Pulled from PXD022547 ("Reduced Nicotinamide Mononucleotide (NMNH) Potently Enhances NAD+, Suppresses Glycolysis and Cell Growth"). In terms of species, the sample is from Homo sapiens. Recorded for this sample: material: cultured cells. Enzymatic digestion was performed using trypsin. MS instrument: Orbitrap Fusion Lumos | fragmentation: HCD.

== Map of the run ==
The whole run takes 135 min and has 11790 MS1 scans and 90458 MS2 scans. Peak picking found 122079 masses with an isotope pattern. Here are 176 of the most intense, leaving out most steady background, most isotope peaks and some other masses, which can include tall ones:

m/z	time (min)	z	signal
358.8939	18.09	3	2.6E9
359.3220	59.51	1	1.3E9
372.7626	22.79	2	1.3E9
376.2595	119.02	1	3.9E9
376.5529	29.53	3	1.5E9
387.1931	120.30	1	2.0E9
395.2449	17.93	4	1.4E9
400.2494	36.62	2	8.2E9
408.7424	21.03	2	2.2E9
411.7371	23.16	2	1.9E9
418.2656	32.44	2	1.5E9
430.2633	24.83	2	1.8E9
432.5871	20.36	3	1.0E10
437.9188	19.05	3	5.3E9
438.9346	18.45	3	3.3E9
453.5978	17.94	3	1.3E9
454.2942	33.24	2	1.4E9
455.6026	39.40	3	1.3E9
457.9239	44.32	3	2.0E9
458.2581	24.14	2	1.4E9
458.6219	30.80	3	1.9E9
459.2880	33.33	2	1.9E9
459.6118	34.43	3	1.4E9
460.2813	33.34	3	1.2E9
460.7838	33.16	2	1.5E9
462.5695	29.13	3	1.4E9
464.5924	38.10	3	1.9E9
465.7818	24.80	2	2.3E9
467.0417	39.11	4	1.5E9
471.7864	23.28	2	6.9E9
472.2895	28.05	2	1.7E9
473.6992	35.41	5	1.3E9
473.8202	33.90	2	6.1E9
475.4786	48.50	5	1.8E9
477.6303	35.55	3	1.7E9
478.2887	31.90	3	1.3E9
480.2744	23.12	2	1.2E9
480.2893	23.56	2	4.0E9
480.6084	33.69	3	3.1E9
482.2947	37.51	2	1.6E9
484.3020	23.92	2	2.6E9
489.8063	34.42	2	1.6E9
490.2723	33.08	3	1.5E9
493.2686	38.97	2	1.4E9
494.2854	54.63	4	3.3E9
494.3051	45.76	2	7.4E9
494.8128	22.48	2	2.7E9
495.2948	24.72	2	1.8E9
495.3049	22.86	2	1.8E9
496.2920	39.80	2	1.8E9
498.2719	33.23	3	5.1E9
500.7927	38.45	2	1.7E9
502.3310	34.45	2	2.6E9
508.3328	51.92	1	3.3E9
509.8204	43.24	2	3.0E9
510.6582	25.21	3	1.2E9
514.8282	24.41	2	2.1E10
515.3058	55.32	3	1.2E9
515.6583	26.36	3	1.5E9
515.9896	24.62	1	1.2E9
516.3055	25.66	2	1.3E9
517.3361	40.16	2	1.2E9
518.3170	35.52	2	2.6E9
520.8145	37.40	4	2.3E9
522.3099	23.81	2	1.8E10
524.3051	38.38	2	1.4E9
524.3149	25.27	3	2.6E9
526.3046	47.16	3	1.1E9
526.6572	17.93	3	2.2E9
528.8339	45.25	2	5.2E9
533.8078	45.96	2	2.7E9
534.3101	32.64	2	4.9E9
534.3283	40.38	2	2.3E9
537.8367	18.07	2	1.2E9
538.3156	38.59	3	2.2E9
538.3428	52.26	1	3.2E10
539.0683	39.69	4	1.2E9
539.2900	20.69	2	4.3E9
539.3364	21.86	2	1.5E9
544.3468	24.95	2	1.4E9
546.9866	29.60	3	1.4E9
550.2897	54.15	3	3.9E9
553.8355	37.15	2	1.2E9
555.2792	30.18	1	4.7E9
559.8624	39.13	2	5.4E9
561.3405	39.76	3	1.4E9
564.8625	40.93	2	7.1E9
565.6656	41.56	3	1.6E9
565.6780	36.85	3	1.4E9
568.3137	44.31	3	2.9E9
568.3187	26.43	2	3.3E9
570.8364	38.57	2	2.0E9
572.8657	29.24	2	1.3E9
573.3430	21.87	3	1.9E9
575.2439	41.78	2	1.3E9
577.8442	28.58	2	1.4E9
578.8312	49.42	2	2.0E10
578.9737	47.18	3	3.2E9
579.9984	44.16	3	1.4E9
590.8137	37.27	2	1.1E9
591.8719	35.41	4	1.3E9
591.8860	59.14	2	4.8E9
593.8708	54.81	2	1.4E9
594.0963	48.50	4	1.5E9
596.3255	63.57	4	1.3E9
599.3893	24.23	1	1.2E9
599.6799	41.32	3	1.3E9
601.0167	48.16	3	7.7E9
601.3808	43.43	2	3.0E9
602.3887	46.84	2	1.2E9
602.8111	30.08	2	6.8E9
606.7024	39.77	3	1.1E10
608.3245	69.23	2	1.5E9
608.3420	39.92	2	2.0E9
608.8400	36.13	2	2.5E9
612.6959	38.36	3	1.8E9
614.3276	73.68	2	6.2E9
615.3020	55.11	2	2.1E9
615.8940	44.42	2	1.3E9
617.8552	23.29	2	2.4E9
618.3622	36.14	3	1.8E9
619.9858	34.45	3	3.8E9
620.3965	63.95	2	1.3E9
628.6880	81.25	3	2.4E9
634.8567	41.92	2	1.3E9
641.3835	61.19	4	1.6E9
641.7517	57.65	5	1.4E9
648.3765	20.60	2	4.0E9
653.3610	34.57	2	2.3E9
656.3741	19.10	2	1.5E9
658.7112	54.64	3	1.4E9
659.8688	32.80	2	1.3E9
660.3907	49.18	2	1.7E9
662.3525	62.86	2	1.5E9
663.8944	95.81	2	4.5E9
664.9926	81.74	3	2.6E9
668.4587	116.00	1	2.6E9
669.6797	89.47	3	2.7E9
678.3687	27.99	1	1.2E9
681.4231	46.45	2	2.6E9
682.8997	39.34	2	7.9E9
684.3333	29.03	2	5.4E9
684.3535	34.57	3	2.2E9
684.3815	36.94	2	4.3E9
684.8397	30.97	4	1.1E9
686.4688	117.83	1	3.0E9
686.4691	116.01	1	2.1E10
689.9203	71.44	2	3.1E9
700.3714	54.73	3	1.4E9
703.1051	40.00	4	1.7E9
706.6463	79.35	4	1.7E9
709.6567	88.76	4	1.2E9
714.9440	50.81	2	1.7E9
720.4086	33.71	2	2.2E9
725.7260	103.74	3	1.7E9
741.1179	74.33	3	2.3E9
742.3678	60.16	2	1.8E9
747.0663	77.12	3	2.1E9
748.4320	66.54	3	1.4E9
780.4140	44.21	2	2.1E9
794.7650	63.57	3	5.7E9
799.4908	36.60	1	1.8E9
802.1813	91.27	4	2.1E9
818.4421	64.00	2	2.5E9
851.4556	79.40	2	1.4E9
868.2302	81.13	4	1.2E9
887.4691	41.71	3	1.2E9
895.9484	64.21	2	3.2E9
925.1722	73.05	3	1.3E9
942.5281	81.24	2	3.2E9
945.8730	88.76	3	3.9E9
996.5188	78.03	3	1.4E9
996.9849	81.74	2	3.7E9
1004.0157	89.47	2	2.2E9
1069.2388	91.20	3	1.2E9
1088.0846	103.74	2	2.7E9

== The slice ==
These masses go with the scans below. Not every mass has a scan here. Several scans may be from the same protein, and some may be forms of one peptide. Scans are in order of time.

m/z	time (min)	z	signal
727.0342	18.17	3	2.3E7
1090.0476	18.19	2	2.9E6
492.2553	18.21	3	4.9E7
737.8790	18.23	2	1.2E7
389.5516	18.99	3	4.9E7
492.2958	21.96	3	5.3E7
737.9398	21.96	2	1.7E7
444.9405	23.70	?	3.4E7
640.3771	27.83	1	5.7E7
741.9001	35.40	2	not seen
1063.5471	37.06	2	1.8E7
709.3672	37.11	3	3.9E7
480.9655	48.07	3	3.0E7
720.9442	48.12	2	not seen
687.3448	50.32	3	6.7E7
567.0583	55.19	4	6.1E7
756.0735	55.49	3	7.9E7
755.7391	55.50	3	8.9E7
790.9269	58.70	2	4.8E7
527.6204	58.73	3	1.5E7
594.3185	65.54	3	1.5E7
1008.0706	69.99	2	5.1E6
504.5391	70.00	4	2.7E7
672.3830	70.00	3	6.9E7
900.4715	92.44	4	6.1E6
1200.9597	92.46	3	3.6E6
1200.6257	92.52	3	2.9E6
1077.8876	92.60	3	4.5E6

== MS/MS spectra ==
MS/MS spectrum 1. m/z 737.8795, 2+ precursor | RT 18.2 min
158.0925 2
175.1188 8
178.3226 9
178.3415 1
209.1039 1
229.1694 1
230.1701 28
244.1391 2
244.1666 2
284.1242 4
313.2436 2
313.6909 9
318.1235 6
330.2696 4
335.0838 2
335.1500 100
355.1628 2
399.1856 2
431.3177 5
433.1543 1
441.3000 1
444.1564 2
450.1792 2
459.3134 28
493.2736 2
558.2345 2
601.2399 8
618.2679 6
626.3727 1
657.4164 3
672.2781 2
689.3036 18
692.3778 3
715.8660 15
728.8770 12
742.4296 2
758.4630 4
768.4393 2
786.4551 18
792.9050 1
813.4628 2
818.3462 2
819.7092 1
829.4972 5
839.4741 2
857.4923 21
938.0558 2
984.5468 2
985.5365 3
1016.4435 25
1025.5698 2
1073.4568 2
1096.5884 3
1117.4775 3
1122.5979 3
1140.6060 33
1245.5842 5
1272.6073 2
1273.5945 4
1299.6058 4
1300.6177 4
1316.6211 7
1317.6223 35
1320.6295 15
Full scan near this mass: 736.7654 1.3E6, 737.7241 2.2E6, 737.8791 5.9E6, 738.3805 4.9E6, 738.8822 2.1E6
First choice: [+229.1629]-KTPTEAPADC[+57.0215]R
Chance of being right: 55%
Lower-ranked matches: K[+229.1629]TPTEAPADC[+57.0215]R (40%)
The fragments leave the site open.
Protein: E3 ubiquitin-protein ligase HUWE1 (HUWE1, Q7Z6Z7)
Fragment annotation, assuming the first: [(158.0925, "y1-NH3"), (175.1188, "y1"), (230.1701, "cleaved tag"), (284.1242, "internal PAD"), (318.1235, "y2-NH3"), (330.2696, "a1"), (335.1500, "y2"), (355.1628, "internal APAD"), (399.1856, "internal PTEA"), (431.3177, "a2"), (433.1543, "y3-NH3"), (441.3000, "b2-H2O"), (444.1564, "internal PADC[+57.0215]"), (450.1792, "y3"), (459.3134, "b2"), (601.2399, "y5-NH3"), (618.2679, "y5"), (657.4164, "b4"), (672.2781, "y6-NH3"), (689.3036, "y6"), (728.8770, "p-H2O 2+"), (758.4630, "a5"), (768.4393, "b5-H2O"), (786.4551, "b5"), (818.3462, "y7"), (829.4972, "a6"), (839.4741, "b6-H2O"), (857.4923, "b6"), (1016.4435, "y9"), (1025.5698, "b8"), (1117.4775, "y10"), (1122.5979, "b9-H2O"), (1140.6060, "b9")]

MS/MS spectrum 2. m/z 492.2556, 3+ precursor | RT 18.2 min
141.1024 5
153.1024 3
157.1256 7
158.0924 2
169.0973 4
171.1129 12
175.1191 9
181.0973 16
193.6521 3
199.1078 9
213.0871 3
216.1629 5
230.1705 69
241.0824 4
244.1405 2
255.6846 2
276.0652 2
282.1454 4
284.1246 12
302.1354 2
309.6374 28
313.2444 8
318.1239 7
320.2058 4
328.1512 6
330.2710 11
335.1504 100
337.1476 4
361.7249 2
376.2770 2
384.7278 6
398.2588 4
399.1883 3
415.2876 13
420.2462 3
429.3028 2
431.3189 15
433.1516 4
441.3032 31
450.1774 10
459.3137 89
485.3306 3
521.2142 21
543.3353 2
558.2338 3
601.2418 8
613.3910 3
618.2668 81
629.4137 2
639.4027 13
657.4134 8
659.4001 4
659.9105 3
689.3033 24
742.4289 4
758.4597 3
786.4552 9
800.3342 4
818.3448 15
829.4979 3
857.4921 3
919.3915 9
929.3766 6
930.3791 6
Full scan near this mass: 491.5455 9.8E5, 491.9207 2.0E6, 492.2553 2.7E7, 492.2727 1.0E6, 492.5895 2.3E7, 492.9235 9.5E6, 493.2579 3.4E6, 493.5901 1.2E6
First choice: K[+229.1629]TPTEAPADC[+57.0215]R
Chance of being right: 98%
Protein: E3 ubiquitin-protein ligase HUWE1 (HUWE1, Q7Z6Z7)
Fragment annotation: [(141.1024, "internal AP-CO"), (158.0924, "y1-NH3"), (169.0973, "internal AP"), (171.1129, "internal TP-CO"), (175.1191, "y1"), (181.0973, "internal TP-H2O"), (199.1078, "internal TP"), (230.1705, "cleaved tag"), (276.0652, "internal DC[+57.0215]"), (284.1246, "internal PAD"), (302.1354, "internal TEA"), (309.6374, "y5 2+"), (318.1239, "y2-NH3"), (320.2058, "b4-H2O 2+"), (328.1512, "internal PTE"), (330.2710, "a1"), (335.1504, "y2"), (384.7278, "b5-H2O 2+"), (399.1883, "internal PTEA"), (420.2462, "b6-H2O 2+"), (431.3189, "a2"), (433.1516, "y3-NH3"), (441.3032, "b2-H2O"), (450.1774, "y3"), (459.3137, "b2"), (521.2142, "y4"), (601.2418, "y5-NH3"), (618.2668, "y5"), (639.4027, "b4-H2O"), (657.4134, "b4"), (689.3033, "y6"), (758.4597, "a5"), (786.4552, "b5"), (800.3342, "y7-H2O"), (818.3448, "y7"), (829.4979, "a6"), (857.4921, "b6"), (919.3915, "y8")]

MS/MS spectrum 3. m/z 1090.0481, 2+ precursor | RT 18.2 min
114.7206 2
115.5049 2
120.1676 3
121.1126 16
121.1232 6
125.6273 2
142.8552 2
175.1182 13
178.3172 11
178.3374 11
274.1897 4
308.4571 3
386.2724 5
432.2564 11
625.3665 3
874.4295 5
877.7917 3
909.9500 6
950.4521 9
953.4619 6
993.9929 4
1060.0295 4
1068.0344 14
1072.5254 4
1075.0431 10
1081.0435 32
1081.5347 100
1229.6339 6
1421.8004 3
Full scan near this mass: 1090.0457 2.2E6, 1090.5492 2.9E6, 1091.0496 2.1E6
First choice: [+229.1629]-RQQQAATSESSQSEASVR
Chance of being right: 90%
Protein: E3 ubiquitin-protein ligase HUWE1 (HUWE1, Q7Z6Z7)
Fragment annotation: [(175.1182, "y1"), (274.1897, "y2"), (386.2724, "b1"), (432.2564, "y4"), (625.3665, "b3-NH3"), (874.4295, "b14 2+"), (909.9500, "b15 2+"), (950.4521, "y9"), (953.4619, "b16 2+"), (993.9929, "b17-H2O 2+"), (1081.0435, "p-H2O 2+"), (1081.5347, "p-NH3 2+"), (1229.6339, "b9")]

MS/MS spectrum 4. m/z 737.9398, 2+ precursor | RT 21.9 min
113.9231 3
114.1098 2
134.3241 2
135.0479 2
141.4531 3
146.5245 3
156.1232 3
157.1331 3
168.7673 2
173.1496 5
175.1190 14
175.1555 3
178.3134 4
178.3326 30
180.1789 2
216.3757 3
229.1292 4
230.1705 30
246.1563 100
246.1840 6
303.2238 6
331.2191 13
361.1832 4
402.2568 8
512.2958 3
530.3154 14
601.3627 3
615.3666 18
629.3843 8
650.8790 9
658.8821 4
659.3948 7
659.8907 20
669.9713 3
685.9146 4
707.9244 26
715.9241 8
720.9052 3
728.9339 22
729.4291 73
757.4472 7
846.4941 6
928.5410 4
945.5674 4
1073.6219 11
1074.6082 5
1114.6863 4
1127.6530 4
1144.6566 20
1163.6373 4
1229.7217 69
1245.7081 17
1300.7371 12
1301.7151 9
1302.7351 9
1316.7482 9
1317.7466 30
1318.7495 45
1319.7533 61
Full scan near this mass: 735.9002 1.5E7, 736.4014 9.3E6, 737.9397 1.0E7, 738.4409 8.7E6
First choice: [+229.1629]-TAQVQK[+229.1629]DAR
Chance of being right: 99%
Protein: Flotillin-1 (FLOT1, O75955)
Fragment annotation: [(175.1190, "y1"), (229.1292, "y2-NH3"), (230.1705, "cleaved tag"), (246.1563, "y2"), (303.2238, "a1"), (331.2191, "b1"), (361.1832, "y3"), (402.2568, "b2"), (512.2958, "b3-H2O"), (530.3154, "b3"), (615.3666, "b7 2+"), (629.3843, "b4"), (650.8790, "b8 2+"), (728.9339, "p-H2O 2+"), (729.4291, "p-NH3 2+"), (757.4472, "b5"), (846.4941, "y5"), (928.5410, "y6-NH3"), (945.5674, "y6"), (1073.6219, "y7"), (1114.6863, "b6"), (1127.6530, "y8-NH3"), (1144.6566, "y8"), (1229.7217, "b7"), (1300.7371, "b8")]

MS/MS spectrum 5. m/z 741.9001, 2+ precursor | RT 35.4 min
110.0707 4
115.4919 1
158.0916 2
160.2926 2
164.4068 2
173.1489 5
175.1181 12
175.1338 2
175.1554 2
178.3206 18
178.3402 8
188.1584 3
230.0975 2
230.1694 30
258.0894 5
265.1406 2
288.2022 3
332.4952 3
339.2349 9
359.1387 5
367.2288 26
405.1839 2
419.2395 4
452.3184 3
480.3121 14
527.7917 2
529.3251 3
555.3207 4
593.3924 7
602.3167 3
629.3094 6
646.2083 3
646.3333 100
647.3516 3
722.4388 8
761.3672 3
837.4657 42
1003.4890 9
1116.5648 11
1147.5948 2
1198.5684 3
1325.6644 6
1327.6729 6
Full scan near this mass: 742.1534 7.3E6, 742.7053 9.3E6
First choice: [+229.1629]-HIIEDPC[+57.0215]TLR
Chance of being right: 99%
Protein: E3 ubiquitin-protein ligase HUWE1 (HUWE1, Q7Z6Z7)
Fragment annotation: [(110.0707, "Imm-H"), (158.0916, "y1-NH3"), (175.1181, "y1"), (230.0975, "internal PC[+57.0215]-CO"), (230.1694, "cleaved tag"), (258.0894, "internal PC[+57.0215]"), (288.2022, "y2"), (339.2349, "a1"), (359.1387, "internal PC[+57.0215]T"), (367.2288, "b1"), (419.2395, "b5 2+"), (452.3184, "a2"), (480.3121, "b2"), (593.3924, "b3"), (629.3094, "y5-NH3"), (646.3333, "y5"), (722.4388, "b4"), (761.3672, "y6"), (837.4657, "b5"), (1003.4890, "y8"), (1116.5648, "y9")]

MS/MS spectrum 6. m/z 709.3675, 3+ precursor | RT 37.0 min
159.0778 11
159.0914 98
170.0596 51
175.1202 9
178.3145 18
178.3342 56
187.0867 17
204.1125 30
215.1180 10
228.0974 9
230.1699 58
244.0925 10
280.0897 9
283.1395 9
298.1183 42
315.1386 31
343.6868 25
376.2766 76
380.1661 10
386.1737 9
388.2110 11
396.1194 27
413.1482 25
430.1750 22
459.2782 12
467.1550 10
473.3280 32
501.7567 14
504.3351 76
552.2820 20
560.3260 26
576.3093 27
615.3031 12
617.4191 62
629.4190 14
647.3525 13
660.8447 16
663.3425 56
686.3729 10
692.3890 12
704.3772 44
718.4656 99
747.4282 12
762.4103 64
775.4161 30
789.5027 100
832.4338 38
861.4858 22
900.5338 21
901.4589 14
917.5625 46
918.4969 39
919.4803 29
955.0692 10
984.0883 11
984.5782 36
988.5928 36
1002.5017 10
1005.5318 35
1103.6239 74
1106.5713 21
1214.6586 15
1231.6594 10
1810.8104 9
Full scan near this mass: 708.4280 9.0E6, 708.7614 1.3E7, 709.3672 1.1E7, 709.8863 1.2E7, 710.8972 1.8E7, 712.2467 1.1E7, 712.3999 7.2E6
First choice: [+229.1629]-SAATSGAGSTTSGVVSGSLGSR
Chance of being right: 99%
Protein: E3 ubiquitin-protein ligase HUWE1 (HUWE1, Q7Z6Z7)
Fragment annotation: [(175.1202, "y1"), (230.1699, "cleaved tag"), (459.2782, "b3"), (560.3260, "b4"), (576.3093, "y6"), (647.3525, "b5"), (663.3425, "y7"), (686.3729, "b6-H2O"), (704.3772, "b6"), (762.4103, "y8"), (775.4161, "b7"), (832.4338, "b8"), (861.4858, "y9"), (901.4589, "b9-H2O"), (918.4969, "y10"), (919.4803, "b9"), (1002.5017, "b10-H2O"), (1005.5318, "y11"), (1106.5713, "y12")]

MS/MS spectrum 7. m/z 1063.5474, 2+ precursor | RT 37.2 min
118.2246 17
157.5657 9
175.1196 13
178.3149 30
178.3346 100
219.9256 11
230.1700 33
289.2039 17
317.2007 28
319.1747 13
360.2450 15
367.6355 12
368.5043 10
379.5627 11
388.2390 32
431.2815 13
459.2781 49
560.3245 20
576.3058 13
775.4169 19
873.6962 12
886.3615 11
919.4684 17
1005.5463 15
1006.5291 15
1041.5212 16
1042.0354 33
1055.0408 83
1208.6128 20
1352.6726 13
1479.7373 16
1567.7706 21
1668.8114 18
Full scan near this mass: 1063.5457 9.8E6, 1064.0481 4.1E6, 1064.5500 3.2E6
The same neutral mass as scan 6, in a different charge state and at about the same time. The peaks in common include scan 6's b3, b4, b7, b9, y1, y6 and y11.
First choice: [+229.1629]-SAATSGAGSTTSGVVSGSLGSR
Chance of being right: 99%
Protein: E3 ubiquitin-protein ligase HUWE1 (HUWE1, Q7Z6Z7)
Fragment annotation: [(175.1196, "y1"), (230.1700, "cleaved tag"), (289.2039, "a1"), (317.2007, "b1"), (319.1747, "y3"), (360.2450, "a2"), (388.2390, "b2"), (431.2815, "a3"), (459.2781, "b3"), (560.3245, "b4"), (576.3058, "y6"), (775.4169, "b7"), (919.4684, "b9"), (1005.5463, "y11"), (1055.0408, "p-NH3 2+"), (1208.6128, "b12"), (1479.7373, "y17")]

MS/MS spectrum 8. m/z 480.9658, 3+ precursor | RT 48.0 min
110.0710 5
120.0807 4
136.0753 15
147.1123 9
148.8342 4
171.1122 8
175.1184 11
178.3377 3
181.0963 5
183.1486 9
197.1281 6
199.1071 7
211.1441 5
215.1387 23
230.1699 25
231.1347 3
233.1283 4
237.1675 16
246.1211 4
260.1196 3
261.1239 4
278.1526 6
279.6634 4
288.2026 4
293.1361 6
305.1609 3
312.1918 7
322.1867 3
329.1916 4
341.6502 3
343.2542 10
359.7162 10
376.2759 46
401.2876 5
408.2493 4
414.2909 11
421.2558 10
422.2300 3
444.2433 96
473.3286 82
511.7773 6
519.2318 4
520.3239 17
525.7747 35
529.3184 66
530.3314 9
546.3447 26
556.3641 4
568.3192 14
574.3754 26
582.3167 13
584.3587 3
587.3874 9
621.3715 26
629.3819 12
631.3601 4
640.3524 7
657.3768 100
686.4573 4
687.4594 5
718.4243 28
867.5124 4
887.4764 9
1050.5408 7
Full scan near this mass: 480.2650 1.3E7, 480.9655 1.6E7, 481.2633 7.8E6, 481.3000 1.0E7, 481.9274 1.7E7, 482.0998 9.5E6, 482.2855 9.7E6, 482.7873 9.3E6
First choice: [+229.1629]-LADQPLTPK[+229.1629]
Chance of being right: 99%
Protein: Ubiquitin-like protein 7 (UBL7, Q96S82)
Fragment annotation: [(171.1122, "internal TP-CO"), (181.0963, "internal TP-H2O"), (183.1486, "internal PL-CO"), (197.1281, "internal LT-H2O"), (199.1071, "internal TP"), (211.1441, "internal PL"), (215.1387, "internal LT"), (230.1699, "cleaved tag"), (237.1675, "y2 2+"), (312.1918, "internal PLT"), (343.2542, "b1"), (376.2759, "y1"), (414.2909, "b2"), (473.3286, "y2"), (529.3184, "b3"), (556.3641, "y3-H2O"), (574.3754, "y3"), (629.3819, "a4"), (640.3524, "b4-NH3"), (657.3768, "b4"), (687.4594, "y4"), (867.5124, "b6")]

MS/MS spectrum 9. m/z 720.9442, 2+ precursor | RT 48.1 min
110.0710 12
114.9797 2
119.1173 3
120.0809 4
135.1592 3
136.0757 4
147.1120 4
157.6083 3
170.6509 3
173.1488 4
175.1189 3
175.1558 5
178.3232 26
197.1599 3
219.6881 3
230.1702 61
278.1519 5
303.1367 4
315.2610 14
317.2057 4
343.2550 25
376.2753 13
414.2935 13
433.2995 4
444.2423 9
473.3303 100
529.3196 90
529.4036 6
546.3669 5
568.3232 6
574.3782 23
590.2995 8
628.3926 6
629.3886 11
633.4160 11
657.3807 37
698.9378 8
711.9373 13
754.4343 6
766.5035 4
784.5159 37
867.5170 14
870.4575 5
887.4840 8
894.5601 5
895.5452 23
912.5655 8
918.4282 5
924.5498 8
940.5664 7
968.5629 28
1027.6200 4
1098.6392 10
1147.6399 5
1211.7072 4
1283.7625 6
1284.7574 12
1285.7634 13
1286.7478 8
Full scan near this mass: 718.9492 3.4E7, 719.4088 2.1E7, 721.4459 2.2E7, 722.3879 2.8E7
The same neutral mass as scan 8, at another charge and at about the same time. Recurring here: that scan's b1, b2, b3, b4, b6, y1, y2 and y3.
First choice: [+229.1629]-LADQPLTPK[+229.1629]
Chance of being right: 99%
Protein: Ubiquitin-like protein 7 (UBL7, Q96S82)
Fragment annotation: [(230.1702, "cleaved tag"), (315.2610, "a1"), (343.2550, "b1"), (376.2753, "y1"), (414.2935, "b2"), (473.3303, "y2"), (529.3196, "b3"), (574.3782, "y3"), (629.3886, "a4"), (657.3807, "b4"), (711.9373, "p-H2O 2+"), (754.4343, "b5"), (766.5035, "y5-H2O"), (784.5159, "y5"), (867.5170, "b6"), (894.5601, "y6-H2O"), (895.5452, "y6-NH3"), (940.5664, "a7"), (968.5629, "b7"), (1098.6392, "y8")]

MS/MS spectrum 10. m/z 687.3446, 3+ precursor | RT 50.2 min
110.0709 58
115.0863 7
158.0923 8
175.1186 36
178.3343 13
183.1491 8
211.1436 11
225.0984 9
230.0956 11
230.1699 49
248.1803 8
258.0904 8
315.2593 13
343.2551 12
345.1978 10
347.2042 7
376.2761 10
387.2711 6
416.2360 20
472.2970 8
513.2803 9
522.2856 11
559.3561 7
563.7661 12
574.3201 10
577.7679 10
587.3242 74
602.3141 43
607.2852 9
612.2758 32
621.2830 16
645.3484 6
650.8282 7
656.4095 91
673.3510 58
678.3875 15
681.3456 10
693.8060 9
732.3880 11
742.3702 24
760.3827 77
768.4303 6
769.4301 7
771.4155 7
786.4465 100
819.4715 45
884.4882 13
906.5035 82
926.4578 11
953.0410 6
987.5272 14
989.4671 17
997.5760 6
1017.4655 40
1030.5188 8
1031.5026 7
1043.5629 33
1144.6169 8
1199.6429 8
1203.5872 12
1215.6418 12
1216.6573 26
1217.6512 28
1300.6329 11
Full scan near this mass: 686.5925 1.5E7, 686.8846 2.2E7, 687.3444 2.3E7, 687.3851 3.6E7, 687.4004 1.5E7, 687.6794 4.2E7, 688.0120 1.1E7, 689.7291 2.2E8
First choice: [+229.1629]-DAWASPC[+57.0215]HSYPLVATR
Chance of being right: 99%
Protein: Beta-2-syntrophin (SNTB2, Q13425)
Fragment annotation: [(110.0709, "Imm-H"), (158.0923, "y1-NH3"), (175.1186, "y1"), (183.1491, "internal PL-CO"), (211.1436, "internal PL"), (225.0984, "internal HS"), (230.0956, "internal PC[+57.0215]-CO"), (230.1699, "cleaved tag"), (258.0904, "internal PC[+57.0215]"), (345.1978, "b1"), (347.2042, "y3"), (416.2360, "b2"), (513.2803, "y9-H2O 2+"), (522.2856, "y9 2+"), (559.3561, "y5"), (574.3201, "a3"), (577.7679, "b8 2+"), (602.3141, "b3"), (612.2758, "b9-H2O 2+"), (621.2830, "b9 2+"), (650.8282, "y11 2+"), (656.4095, "y6"), (673.3510, "b4"), (681.3456, "p-H2O 3+"), (693.8060, "b10-H2O 2+"), (732.3880, "a5"), (742.3702, "b5-H2O"), (760.3827, "b5"), (819.4715, "y7"), (906.5035, "y8"), (989.4671, "a7"), (1017.4655, "b7"), (1030.5188, "p 2+"), (1043.5629, "y9"), (1203.5872, "y10")]

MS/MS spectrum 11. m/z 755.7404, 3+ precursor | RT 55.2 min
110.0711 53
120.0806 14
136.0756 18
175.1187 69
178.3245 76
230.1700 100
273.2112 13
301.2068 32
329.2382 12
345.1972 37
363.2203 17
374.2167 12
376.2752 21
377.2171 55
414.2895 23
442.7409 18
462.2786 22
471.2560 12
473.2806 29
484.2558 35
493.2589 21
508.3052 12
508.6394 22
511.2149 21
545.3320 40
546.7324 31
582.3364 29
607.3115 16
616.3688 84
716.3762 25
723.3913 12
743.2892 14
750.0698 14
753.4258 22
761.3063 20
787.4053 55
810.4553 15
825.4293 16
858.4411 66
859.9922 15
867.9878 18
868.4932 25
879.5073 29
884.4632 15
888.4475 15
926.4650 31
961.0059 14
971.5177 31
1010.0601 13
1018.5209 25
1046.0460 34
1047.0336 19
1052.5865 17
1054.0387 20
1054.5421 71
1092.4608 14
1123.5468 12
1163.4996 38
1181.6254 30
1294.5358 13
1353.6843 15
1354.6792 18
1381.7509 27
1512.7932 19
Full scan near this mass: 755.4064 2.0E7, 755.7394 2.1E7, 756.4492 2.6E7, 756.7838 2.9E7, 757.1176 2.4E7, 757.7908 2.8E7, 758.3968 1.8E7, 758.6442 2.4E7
First choice: [+229.1629]-AIMAHMTVEEIYK[+229.1629]DR
Chance of being right: 99%
Protein: Flotillin-1 (FLOT1, O75955)
Fragment annotation: [(110.0711, "Imm-H"), (136.0756, "Imm-Y"), (175.1187, "y1"), (230.1700, "cleaved tag"), (273.2112, "a1"), (301.2068, "b1"), (377.2171, "b5 2+"), (414.2895, "b2"), (442.7409, "b6 2+"), (462.2786, "y5 2+"), (484.2558, "b7-H2O 2+"), (493.2589, "b7 2+"), (545.3320, "b3"), (607.3115, "b9 2+"), (616.3688, "b4"), (750.0698, "p-NH3 3+"), (753.4258, "b5"), (810.4553, "y4"), (825.4293, "y11 2+"), (884.4632, "b6"), (926.4650, "y13 2+"), (1046.0460, "b14 2+"), (1052.5865, "y6"), (1181.6254, "y7"), (1381.7509, "y9"), (1512.7932, "y10")]

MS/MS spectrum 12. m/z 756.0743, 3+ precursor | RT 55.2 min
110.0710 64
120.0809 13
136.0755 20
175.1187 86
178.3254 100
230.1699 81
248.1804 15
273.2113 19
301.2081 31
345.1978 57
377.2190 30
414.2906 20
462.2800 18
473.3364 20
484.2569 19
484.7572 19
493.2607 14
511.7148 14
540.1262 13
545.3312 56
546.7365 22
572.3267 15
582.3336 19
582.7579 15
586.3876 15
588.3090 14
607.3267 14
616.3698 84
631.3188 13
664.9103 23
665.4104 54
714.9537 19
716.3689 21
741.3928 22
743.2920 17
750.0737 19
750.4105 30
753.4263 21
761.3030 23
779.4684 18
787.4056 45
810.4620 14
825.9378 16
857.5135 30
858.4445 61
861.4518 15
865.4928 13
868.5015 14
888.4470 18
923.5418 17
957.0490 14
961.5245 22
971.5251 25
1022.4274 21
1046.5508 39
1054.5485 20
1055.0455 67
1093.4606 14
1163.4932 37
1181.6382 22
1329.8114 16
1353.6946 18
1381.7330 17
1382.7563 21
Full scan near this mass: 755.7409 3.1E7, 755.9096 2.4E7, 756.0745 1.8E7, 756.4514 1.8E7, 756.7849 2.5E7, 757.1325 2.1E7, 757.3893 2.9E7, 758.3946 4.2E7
First choice: [+229.1629]-AIMAHMTVEEIYK[+229.1629]DR at M+1
Chance of being right: 99%
Protein: Flotillin-1 (FLOT1, O75955)
Fragment annotation: [(110.0710, "Imm-H"), (136.0755, "Imm-Y"), (175.1187, "y1"), (230.1699, "cleaved tag"), (273.2113, "a1"), (301.2081, "b1"), (377.2190, "b5 2+"), (414.2906, "b2"), (462.2800, "y5 2+"), (484.2569, "b7-H2O 2+"), (484.7572, "b7-H2O 2+ isotope"), (493.2607, "b7 2+"), (545.3312, "b3"), (607.3267, "b9 2+"), (616.3698, "b4"), (750.0737, "p-NH3 3+"), (750.4105, "p-NH3 3+ isotope"), (753.4263, "b5"), (810.4620, "y4"), (923.5418, "y5"), (1181.6382, "y7"), (1381.7330, "y9")]

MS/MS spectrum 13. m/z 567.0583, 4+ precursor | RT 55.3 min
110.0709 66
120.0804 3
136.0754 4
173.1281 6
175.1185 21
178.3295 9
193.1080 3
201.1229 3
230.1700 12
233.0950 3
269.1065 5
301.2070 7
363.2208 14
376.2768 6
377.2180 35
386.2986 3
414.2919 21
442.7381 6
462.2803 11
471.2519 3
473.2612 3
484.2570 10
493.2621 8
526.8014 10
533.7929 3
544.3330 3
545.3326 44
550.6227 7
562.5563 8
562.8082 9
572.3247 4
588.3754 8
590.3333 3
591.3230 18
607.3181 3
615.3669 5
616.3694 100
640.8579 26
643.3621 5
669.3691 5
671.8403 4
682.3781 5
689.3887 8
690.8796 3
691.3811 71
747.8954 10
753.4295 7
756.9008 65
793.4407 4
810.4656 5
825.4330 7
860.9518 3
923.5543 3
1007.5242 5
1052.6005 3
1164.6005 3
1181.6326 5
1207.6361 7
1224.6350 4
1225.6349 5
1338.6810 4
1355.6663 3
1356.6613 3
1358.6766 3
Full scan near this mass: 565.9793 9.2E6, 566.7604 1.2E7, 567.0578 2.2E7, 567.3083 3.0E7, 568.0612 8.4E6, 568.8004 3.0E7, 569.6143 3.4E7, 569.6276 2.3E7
The same neutral mass as scan 11, in a different charge state and at about the same time. The peaks in common include that scan's b7 2+, b9 2+, y1, y4, y5 2+, y6, y7 and y11 2+.
First choice: [+229.1629]-AIMAHMTVEEIYK[+229.1629]DR
Chance of being right: 99%
Protein: Flotillin-1 (FLOT1, O75955)
Fragment annotation: [(110.0709, "Imm-H"), (136.0754, "Imm-Y"), (173.1281, "internal TV-CO"), (175.1185, "y1"), (201.1229, "internal TV"), (230.1700, "cleaved tag"), (233.0950, "internal MT"), (269.1065, "internal HM"), (301.2070, "b1"), (377.2180, "b5 2+"), (386.2986, "a2"), (414.2919, "b2"), (442.7381, "b6 2+"), (462.2803, "y5 2+"), (484.2570, "b7-H2O 2+"), (493.2621, "b7 2+"), (526.8014, "y6 2+"), (533.7929, "b8-H2O 2+"), (545.3326, "b3"), (550.6227, "y11 3+"), (562.5563, "p-H2O 4+"), (562.8082, "p-NH3 4+"), (588.3754, "a4"), (591.3230, "y7 2+"), (607.3181, "b9 2+"), (616.3694, "b4"), (640.8579, "y8 2+"), (671.8403, "b10 2+"), (682.3781, "y9-H2O 2+"), (691.3811, "y9 2+"), (747.8954, "y10-H2O 2+"), (753.4295, "b5"), (756.9008, "y10 2+"), (793.4407, "y4-NH3"), (810.4656, "y4"), (825.4330, "y11 2+"), (860.9518, "y12 2+"), (923.5543, "y5"), (1052.6005, "y6"), (1181.6326, "y7")]

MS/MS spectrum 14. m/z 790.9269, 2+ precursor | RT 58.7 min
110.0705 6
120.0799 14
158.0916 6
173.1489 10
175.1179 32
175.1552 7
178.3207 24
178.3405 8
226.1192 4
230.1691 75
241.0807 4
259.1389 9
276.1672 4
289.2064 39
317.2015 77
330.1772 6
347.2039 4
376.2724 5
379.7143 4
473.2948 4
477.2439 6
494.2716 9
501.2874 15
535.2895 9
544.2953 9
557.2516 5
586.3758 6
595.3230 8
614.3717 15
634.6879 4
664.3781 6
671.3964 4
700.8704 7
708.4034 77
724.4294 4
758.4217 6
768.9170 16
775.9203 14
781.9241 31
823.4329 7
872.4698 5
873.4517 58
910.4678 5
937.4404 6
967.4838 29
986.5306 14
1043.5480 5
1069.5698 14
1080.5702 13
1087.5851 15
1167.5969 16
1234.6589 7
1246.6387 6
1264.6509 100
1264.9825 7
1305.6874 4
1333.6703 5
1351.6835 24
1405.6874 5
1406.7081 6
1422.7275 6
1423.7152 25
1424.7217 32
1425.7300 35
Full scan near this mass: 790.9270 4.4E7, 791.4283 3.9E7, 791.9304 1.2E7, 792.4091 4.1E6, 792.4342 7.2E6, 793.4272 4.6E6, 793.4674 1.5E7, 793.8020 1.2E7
First choice: [+229.1629]-SPSLGSDLTFATR
Chance of being right: 99%
Protein: Beta-2-syntrophin (SNTB2, Q13425)
Fragment annotation: [(120.0799, "Imm-F"), (158.0916, "y1-NH3"), (175.1179, "y1"), (230.1691, "cleaved tag"), (259.1389, "y2-NH3"), (276.1672, "y2"), (289.2064, "a1"), (317.2015, "b1"), (330.1772, "y3-NH3"), (347.2039, "y3"), (473.2948, "a3"), (477.2439, "y4-NH3"), (494.2716, "y4"), (501.2874, "b3"), (586.3758, "a4"), (595.3230, "y5"), (614.3717, "b4"), (671.3964, "b5"), (708.4034, "y6"), (758.4217, "b6"), (781.9241, "p-H2O 2+"), (823.4329, "y7"), (873.4517, "b7"), (910.4678, "y8"), (967.4838, "y9"), (986.5306, "b8"), (1069.5698, "b9-H2O"), (1080.5702, "y10"), (1087.5851, "b9"), (1167.5969, "y11"), (1234.6589, "b10"), (1246.6387, "y12-H2O"), (1264.6509, "y12"), (1305.6874, "b11")]

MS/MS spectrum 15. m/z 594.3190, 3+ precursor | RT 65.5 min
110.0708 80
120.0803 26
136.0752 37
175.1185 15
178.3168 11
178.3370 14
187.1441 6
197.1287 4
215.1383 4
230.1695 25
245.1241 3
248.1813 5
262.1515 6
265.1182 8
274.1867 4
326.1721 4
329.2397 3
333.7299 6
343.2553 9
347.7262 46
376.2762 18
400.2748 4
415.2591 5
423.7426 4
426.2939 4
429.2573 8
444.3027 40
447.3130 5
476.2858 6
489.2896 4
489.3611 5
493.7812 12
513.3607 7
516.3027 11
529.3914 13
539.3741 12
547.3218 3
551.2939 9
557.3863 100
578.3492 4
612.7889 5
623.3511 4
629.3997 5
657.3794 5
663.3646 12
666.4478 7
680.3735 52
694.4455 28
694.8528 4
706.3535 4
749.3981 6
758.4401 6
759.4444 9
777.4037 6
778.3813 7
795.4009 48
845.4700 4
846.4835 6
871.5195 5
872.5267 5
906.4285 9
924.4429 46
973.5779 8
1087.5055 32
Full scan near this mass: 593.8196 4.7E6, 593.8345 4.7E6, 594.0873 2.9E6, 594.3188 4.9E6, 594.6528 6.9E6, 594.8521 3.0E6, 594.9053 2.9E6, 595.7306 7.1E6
First choice: [+229.1629]-LTIHYEN[+0.9840]GFTISR
Chance of being right: 99%
Protein: Beta-2-syntrophin (SNTB2, Q13425)
Fragment annotation: [(110.0708, "Imm-H"), (120.0803, "Imm-F"), (136.0752, "Imm-Y"), (175.1185, "y1"), (187.1441, "internal TI-CO"), (197.1287, "internal TI-H2O"), (215.1383, "internal TI"), (230.1695, "cleaved tag"), (245.1241, "y2-NH3"), (262.1515, "y2"), (343.2553, "b1"), (347.7262, "b4 2+"), (426.2939, "b2-H2O"), (429.2573, "b5 2+"), (444.3027, "b2"), (476.2858, "y4"), (493.7812, "b6 2+"), (529.3914, "a3"), (539.3741, "b3-H2O"), (551.2939, "b7 2+"), (557.3863, "b3"), (612.7889, "y10 2+"), (623.3511, "y5"), (666.4478, "a4"), (680.3735, "y6"), (694.4455, "b4"), (694.8528, "b10-H2O 2+"), (778.3813, "y7-NH3"), (795.4009, "y7"), (906.4285, "y8-H2O"), (924.4429, "y8"), (1087.5055, "y9")]

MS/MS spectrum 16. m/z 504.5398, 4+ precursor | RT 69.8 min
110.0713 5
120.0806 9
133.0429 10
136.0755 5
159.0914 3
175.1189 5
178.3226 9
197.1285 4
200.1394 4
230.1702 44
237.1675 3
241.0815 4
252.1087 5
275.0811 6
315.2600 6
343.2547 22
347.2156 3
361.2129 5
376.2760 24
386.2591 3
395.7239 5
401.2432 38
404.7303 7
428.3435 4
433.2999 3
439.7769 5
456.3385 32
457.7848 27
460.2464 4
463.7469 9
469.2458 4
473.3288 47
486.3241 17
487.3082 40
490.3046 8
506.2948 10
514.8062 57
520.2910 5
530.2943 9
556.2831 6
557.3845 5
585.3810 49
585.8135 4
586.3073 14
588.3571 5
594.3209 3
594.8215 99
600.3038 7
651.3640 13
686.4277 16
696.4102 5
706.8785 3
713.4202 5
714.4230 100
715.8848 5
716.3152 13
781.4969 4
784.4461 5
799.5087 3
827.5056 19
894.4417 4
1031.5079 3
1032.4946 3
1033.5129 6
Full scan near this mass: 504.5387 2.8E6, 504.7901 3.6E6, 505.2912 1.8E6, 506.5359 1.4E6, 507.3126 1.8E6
First choice: [+229.1629]-LLEEIC[+57.0215]NLGRDPK[+229.1629]
Chance of being right: 99%
Protein: E3 ubiquitin-protein ligase HUWE1 (HUWE1, Q7Z6Z7)
Fragment annotation: [(133.0429, "Imm-C(cam)"), (230.1702, "cleaved tag"), (237.1675, "y2 2+"), (275.0811, "internal C[+57.0215]N"), (315.2600, "a1"), (343.2547, "b1"), (376.2760, "y1"), (401.2432, "y5 2+"), (428.3435, "a2"), (456.3385, "b2"), (457.7848, "y6 2+"), (473.3288, "y2"), (506.2948, "y7-NH3 2+"), (514.8062, "y7 2+"), (557.3845, "a3"), (585.3810, "b3"), (585.8135, "y8-H2O 2+"), (586.3073, "y8-NH3 2+"), (588.3571, "y3"), (594.8215, "y8 2+"), (651.3640, "y9 2+"), (686.4277, "a4"), (696.4102, "b4-H2O"), (706.8785, "y10-H2O 2+"), (714.4230, "b4"), (715.8848, "y10 2+"), (784.4461, "y5-NH3"), (799.5087, "a5"), (827.5056, "b5")]

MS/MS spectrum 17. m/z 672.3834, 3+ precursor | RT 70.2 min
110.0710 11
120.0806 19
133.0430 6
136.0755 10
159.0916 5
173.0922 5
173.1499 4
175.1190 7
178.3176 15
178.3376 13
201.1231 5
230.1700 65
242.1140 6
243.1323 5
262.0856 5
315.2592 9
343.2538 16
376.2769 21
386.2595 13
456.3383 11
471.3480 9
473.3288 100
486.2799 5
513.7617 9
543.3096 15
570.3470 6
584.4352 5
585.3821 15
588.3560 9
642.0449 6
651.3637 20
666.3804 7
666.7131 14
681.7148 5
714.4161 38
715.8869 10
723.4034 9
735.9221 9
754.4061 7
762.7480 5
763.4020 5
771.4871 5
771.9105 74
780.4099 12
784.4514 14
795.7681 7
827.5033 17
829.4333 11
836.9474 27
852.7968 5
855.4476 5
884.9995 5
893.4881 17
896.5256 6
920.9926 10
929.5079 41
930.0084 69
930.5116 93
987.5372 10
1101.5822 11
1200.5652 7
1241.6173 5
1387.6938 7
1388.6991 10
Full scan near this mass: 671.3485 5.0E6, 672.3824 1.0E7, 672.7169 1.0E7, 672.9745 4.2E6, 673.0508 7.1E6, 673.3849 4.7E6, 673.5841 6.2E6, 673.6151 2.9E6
The same neutral mass as scan 16, at another charge and at about the same time. The peaks in common include scan 16's b2, b3, b5, y1, y2, y3, y9 2+ and y10 2+.
First choice: [+229.1629]-LLEEIC[+57.0215]NLGRDPK[+229.1629]
Chance of being right: 99%
Protein: E3 ubiquitin-protein ligase HUWE1 (HUWE1, Q7Z6Z7)
Fragment annotation: [(133.0430, "Imm-C(cam)"), (230.1700, "cleaved tag"), (243.1323, "internal LE"), (315.2592, "a1"), (343.2538, "b1"), (376.2769, "y1"), (456.3383, "b2"), (473.3288, "y2"), (570.3470, "y3-H2O"), (585.3821, "b3"), (588.3560, "y3"), (651.3637, "y9 2+"), (666.3804, "p-H2O 3+"), (666.7131, "p-NH3 3+"), (715.8869, "y10 2+"), (763.4020, "b11-NH3 2+"), (771.9105, "b11 2+"), (780.4099, "y11 2+"), (784.4514, "y5-NH3"), (827.5033, "b5"), (836.9474, "y12 2+"), (987.5372, "b6"), (1101.5822, "b7")]

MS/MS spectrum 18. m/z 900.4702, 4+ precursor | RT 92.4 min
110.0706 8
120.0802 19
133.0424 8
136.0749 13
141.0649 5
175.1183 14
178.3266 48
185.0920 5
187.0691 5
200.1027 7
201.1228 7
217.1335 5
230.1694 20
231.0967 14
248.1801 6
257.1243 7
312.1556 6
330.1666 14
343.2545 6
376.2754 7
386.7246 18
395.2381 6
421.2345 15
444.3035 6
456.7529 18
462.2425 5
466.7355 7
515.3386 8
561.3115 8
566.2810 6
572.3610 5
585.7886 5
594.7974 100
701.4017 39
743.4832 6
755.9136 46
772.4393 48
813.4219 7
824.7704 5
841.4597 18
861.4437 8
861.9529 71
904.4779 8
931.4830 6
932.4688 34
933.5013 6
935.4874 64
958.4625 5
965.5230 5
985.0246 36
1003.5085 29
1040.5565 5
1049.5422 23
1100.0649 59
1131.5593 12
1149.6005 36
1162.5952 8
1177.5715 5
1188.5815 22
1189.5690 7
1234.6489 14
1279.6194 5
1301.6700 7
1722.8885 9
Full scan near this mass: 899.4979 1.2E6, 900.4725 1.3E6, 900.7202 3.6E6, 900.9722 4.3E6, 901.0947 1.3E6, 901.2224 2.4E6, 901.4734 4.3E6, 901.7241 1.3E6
First choice: [+229.1629]-LTAGEAC[+57.0215]AQGLVTEVFPDSTFQK[+229.1629]EVWTR
Chance of being right: 99%
Protein: Enoyl-CoA delta isomerase 2 (ECI2, O75521)
Fragment annotation: [(120.0802, "Imm-F"), (133.0424, "Imm-C(cam)"), (175.1183, "y1"), (187.0691, "internal GE"), (200.1027, "internal AQ"), (201.1228, "internal VT"), (230.1694, "cleaved tag"), (231.0967, "internal TE"), (257.1243, "internal AQG"), (312.1556, "internal VTE-H2O"), (330.1666, "internal VTE"), (343.2545, "b1"), (444.3035, "b2"), (462.2425, "y3"), (515.3386, "b3"), (561.3115, "y4"), (572.3610, "b4"), (701.4017, "b5"), (755.9136, "y10 2+"), (772.4393, "b6"), (813.4219, "y11 2+"), (861.9529, "y12 2+"), (904.4779, "a7"), (932.4688, "b7"), (935.4874, "y13 2+"), (985.0246, "y14 2+"), (1003.5085, "b8"), (1049.5422, "y15 2+"), (1100.0649, "y16 2+"), (1131.5593, "b9"), (1149.6005, "y17 2+"), (1188.5815, "b10"), (1234.6489, "y19 2+"), (1301.6700, "b11"), (1722.8885, "y12")]

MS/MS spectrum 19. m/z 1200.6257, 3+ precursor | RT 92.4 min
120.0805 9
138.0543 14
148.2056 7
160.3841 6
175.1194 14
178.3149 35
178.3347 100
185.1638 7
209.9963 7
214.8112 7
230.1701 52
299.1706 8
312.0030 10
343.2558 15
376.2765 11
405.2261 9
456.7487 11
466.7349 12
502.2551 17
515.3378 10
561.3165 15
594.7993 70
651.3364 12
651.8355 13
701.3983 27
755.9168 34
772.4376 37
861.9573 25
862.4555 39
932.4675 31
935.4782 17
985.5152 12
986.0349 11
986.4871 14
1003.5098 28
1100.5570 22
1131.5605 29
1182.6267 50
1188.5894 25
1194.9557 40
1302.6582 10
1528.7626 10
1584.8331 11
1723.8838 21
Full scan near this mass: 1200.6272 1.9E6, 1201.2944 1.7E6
First choice: [+229.1629]-LTAGEAC[+57.0215]AQGLVTEVFPDSTFQK[+229.1629]EVWTR at M+1
Chance of being right: 90%
Protein: Enoyl-CoA delta isomerase 2 (ECI2, O75521)
Fragment annotation: [(120.0805, "Imm-F"), (175.1194, "y1"), (230.1701, "cleaved tag"), (299.1706, "internal QGL"), (343.2558, "b1"), (515.3378, "b3"), (561.3165, "y4"), (701.3983, "b5"), (755.9168, "y10 2+"), (772.4376, "b6"), (861.9573, "y12 2+"), (862.4555, "y12 2+ isotope"), (932.4675, "b7"), (935.4782, "y13 2+"), (985.5152, "b8-H2O"), (1003.5098, "b8"), (1131.5605, "b9"), (1188.5894, "b10")]

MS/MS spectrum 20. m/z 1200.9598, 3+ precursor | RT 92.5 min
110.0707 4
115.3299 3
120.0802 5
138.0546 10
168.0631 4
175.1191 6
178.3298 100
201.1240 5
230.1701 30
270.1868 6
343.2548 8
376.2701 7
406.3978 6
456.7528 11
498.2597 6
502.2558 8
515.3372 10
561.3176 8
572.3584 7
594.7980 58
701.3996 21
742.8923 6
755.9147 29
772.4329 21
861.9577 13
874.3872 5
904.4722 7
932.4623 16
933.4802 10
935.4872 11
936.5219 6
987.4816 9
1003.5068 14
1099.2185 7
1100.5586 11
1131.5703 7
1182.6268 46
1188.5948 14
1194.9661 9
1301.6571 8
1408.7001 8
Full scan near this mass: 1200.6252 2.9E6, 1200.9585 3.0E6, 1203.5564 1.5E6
First choice: [+229.1629]-LTAGEAC[+57.0215]AQGLVTEVFPDSTFQK[+229.1629]EVWTR at M+2
Chance of being right: 99%
Protein: Enoyl-CoA delta isomerase 2 (ECI2, O75521)
Fragment annotation: [(120.0802, "Imm-F"), (175.1191, "y1"), (230.1701, "cleaved tag"), (343.2548, "b1"), (515.3372, "b3"), (561.3176, "y4"), (572.3584, "b4"), (701.3996, "b5"), (755.9147, "y10 2+"), (772.4329, "b6"), (861.9577, "y12 2+"), (904.4722, "a7"), (932.4623, "b7"), (935.4872, "y13 2+"), (1003.5068, "b8"), (1131.5703, "b9"), (1188.5948, "b10"), (1301.6571, "b11")]

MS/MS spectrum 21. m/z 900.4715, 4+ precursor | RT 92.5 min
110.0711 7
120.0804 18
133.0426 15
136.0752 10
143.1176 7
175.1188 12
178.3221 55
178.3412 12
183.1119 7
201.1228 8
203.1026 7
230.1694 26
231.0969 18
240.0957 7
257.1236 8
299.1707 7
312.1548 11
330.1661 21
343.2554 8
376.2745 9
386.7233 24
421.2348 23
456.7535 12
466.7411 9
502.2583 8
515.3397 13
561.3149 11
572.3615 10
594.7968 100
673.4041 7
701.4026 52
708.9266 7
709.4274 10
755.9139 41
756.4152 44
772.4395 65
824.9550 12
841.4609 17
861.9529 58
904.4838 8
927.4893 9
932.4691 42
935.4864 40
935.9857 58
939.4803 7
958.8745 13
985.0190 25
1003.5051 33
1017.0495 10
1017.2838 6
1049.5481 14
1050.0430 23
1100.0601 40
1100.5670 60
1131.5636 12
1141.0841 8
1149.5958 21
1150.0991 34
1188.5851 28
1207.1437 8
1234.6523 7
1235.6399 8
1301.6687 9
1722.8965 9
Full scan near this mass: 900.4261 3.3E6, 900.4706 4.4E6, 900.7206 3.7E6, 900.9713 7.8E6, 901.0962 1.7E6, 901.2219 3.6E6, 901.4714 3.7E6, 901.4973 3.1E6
Same precursor as scan 18 and at about the same time. Recurring here: scan 18's y12, y12 2+, y13 2+, y14 2+, y15 2+, y16 2+, y17 2+ and y19 2+.
First choice: [+229.1629]-LTAGEAC[+57.0215]AQGLVTEVFPDSTFQK[+229.1629]EVWTR
Chance of being right: 99%
Protein: Enoyl-CoA delta isomerase 2 (ECI2, O75521)
Fragment annotation: [(120.0804, "Imm-F"), (133.0426, "Imm-C(cam)"), (175.1188, "y1"), (183.1119, "internal VT-H2O"), (201.1228, "internal VT"), (203.1026, "internal TE-CO"), (230.1694, "cleaved tag"), (231.0969, "internal TE"), (257.1236, "internal AQG"), (299.1707, "internal QGL"), (312.1548, "internal VTE-H2O"), (330.1661, "internal VTE"), (343.2554, "b1"), (515.3397, "b3"), (561.3149, "y4"), (572.3615, "b4"), (673.4041, "a5"), (701.4026, "b5"), (755.9139, "y10 2+"), (756.4152, "y10 2+ isotope"), (772.4395, "b6"), (861.9529, "y12 2+"), (932.4691, "b7"), (935.4864, "y13 2+"), (935.9857, "y13 2+ isotope"), (985.0190, "y14 2+"), (1003.5051, "b8"), (1049.5481, "y15 2+"), (1050.0430, "y15 2+ isotope"), (1100.0601, "y16 2+"), (1100.5670, "y16 2+ isotope"), (1131.5636, "b9"), (1141.0841, "y17-NH3 2+"), (1149.5958, "y17 2+"), (1150.0991, "y17 2+ isotope"), (1188.5851, "b10"), (1234.6523, "y19 2+"), (1301.6687, "b11"), (1722.8965, "y12")]

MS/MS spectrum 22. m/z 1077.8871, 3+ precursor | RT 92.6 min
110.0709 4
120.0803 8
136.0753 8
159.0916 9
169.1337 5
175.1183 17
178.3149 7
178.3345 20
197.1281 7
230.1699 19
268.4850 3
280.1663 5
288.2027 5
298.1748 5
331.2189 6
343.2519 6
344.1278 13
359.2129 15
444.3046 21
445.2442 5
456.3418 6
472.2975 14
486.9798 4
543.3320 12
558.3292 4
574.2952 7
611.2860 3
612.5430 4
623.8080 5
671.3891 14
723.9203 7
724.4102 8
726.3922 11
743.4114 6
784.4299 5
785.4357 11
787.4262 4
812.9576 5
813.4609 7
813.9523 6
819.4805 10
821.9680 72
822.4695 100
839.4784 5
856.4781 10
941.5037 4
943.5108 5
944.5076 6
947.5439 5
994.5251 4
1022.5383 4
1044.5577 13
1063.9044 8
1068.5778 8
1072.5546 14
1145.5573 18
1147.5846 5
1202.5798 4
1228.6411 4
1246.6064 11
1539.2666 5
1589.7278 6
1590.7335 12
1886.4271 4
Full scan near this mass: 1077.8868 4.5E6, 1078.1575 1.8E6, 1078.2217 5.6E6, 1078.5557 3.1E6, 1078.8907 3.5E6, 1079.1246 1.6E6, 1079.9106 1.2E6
First choice: [+229.1629]-ELAQNASSDTPMDPVTFIQTLPSDLRR
Chance of being right: 99%
Protein: E3 ubiquitin-protein ligase HUWE1 (HUWE1, Q7Z6Z7)
Fragment annotation: [(120.0803, "Imm-F"), (169.1337, "internal PV-CO"), (175.1183, "y1"), (197.1281, "internal PV"), (230.1699, "cleaved tag"), (280.1663, "y4 2+"), (298.1748, "internal PVT"), (331.2189, "y2"), (344.1278, "internal PMD"), (359.2129, "b1"), (444.3046, "y3"), (445.2442, "internal PVTF"), (472.2975, "b2"), (543.3320, "b3"), (558.3292, "internal PVTFI"), (671.3891, "b4"), (726.3922, "y6-NH3"), (743.4114, "y6"), (785.4357, "b5"), (812.9576, "y14-H2O 2+"), (813.4609, "y14-NH3 2+"), (821.9680, "y14 2+"), (822.4695, "y14 2+ isotope"), (839.4784, "y7-NH3"), (856.4781, "b6"), (943.5108, "b7"), (944.5076, "b7 isotope"), (1068.5778, "y9-NH3"), (1145.5573, "b9"), (1246.6064, "b10"), (1589.7278, "b13")]

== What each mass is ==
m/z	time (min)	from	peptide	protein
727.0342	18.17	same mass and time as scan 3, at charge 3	[+229.1629]-RQQQAATSESSQSEASVR	HUWE1
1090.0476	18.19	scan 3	[+229.1629]-RQQQAATSESSQSEASVR	HUWE1
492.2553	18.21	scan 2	K[+229.1629]TPTEAPADC[+57.0215]R	HUWE1
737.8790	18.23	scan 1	[+229.1629]-KTPTEAPADC[+57.0215]R (site uncertain)	HUWE1
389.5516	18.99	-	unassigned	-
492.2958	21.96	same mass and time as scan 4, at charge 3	[+229.1629]-TAQVQK[+229.1629]DAR	FLOT1
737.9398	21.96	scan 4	[+229.1629]-TAQVQK[+229.1629]DAR	FLOT1
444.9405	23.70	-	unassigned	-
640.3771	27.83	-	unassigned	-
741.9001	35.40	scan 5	[+229.1629]-HIIEDPC[+57.0215]TLR	HUWE1
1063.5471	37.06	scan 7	[+229.1629]-SAATSGAGSTTSGVVSGSLGSR	HUWE1
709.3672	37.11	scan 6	[+229.1629]-SAATSGAGSTTSGVVSGSLGSR	HUWE1
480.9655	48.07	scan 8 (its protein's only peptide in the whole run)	[+229.1629]-LADQPLTPK[+229.1629]	UBL7 (rests on one peptide)
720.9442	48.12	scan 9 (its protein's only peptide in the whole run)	[+229.1629]-LADQPLTPK[+229.1629]	UBL7 (rests on one peptide)
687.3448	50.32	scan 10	[+229.1629]-DAWASPC[+57.0215]HSYPLVATR	SNTB2
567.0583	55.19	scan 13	[+229.1629]-AIMAHMTVEEIYK[+229.1629]DR	FLOT1
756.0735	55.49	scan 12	[+229.1629]-AIMAHMTVEEIYK[+229.1629]DR at M+1	FLOT1
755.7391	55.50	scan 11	[+229.1629]-AIMAHMTVEEIYK[+229.1629]DR	FLOT1
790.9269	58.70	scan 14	[+229.1629]-SPSLGSDLTFATR	SNTB2
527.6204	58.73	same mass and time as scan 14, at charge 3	[+229.1629]-SPSLGSDLTFATR	SNTB2
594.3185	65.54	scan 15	[+229.1629]-LTIHYEN[+0.9840]GFTISR	SNTB2
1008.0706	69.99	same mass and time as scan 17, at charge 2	[+229.1629]-LLEEIC[+57.0215]NLGRDPK[+229.1629]	HUWE1
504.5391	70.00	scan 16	[+229.1629]-LLEEIC[+57.0215]NLGRDPK[+229.1629]	HUWE1
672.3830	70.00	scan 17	[+229.1629]-LLEEIC[+57.0215]NLGRDPK[+229.1629]	HUWE1
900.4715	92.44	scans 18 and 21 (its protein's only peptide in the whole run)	[+229.1629]-LTAGEAC[+57.0215]AQGLVTEVFPDSTFQK[+229.1629]EVWTR	ECI2 (rests on one peptide)
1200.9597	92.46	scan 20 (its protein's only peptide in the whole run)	[+229.1629]-LTAGEAC[+57.0215]AQGLVTEVFPDSTFQK[+229.1629]EVWTR at M+2	ECI2 (rests on one peptide)
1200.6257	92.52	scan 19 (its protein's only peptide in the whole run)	[+229.1629]-LTAGEAC[+57.0215]AQGLVTEVFPDSTFQK[+229.1629]EVWTR at M+1	ECI2 (rests on one peptide)
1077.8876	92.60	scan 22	[+229.1629]-ELAQNASSDTPMDPVTFIQTLPSDLRR	HUWE1

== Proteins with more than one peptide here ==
- Scans 1, 2, 3, 5, 6, 7, 16, 17 and 22: 6 peptides of E3 ubiquitin-protein ligase HUWE1 (HUWE1, Q7Z6Z7). These scans cover residues 10-20, 684-696, 1826-1835, 1844-1865, 3045-3071 and 3787-3804 of its 4374 residues.
- Scans 4, 11, 12 and 13: 2 peptides of Flotillin-1 (FLOT1, O75955). These scans cover residues 110-124 and 169-177 of its 427 residues.
- Scans 10, 14 and 15: 3 peptides of Beta-2-syntrophin (SNTB2, Q13425). These scans cover residues 368-383, 393-405 and 459-471 of its 540 residues.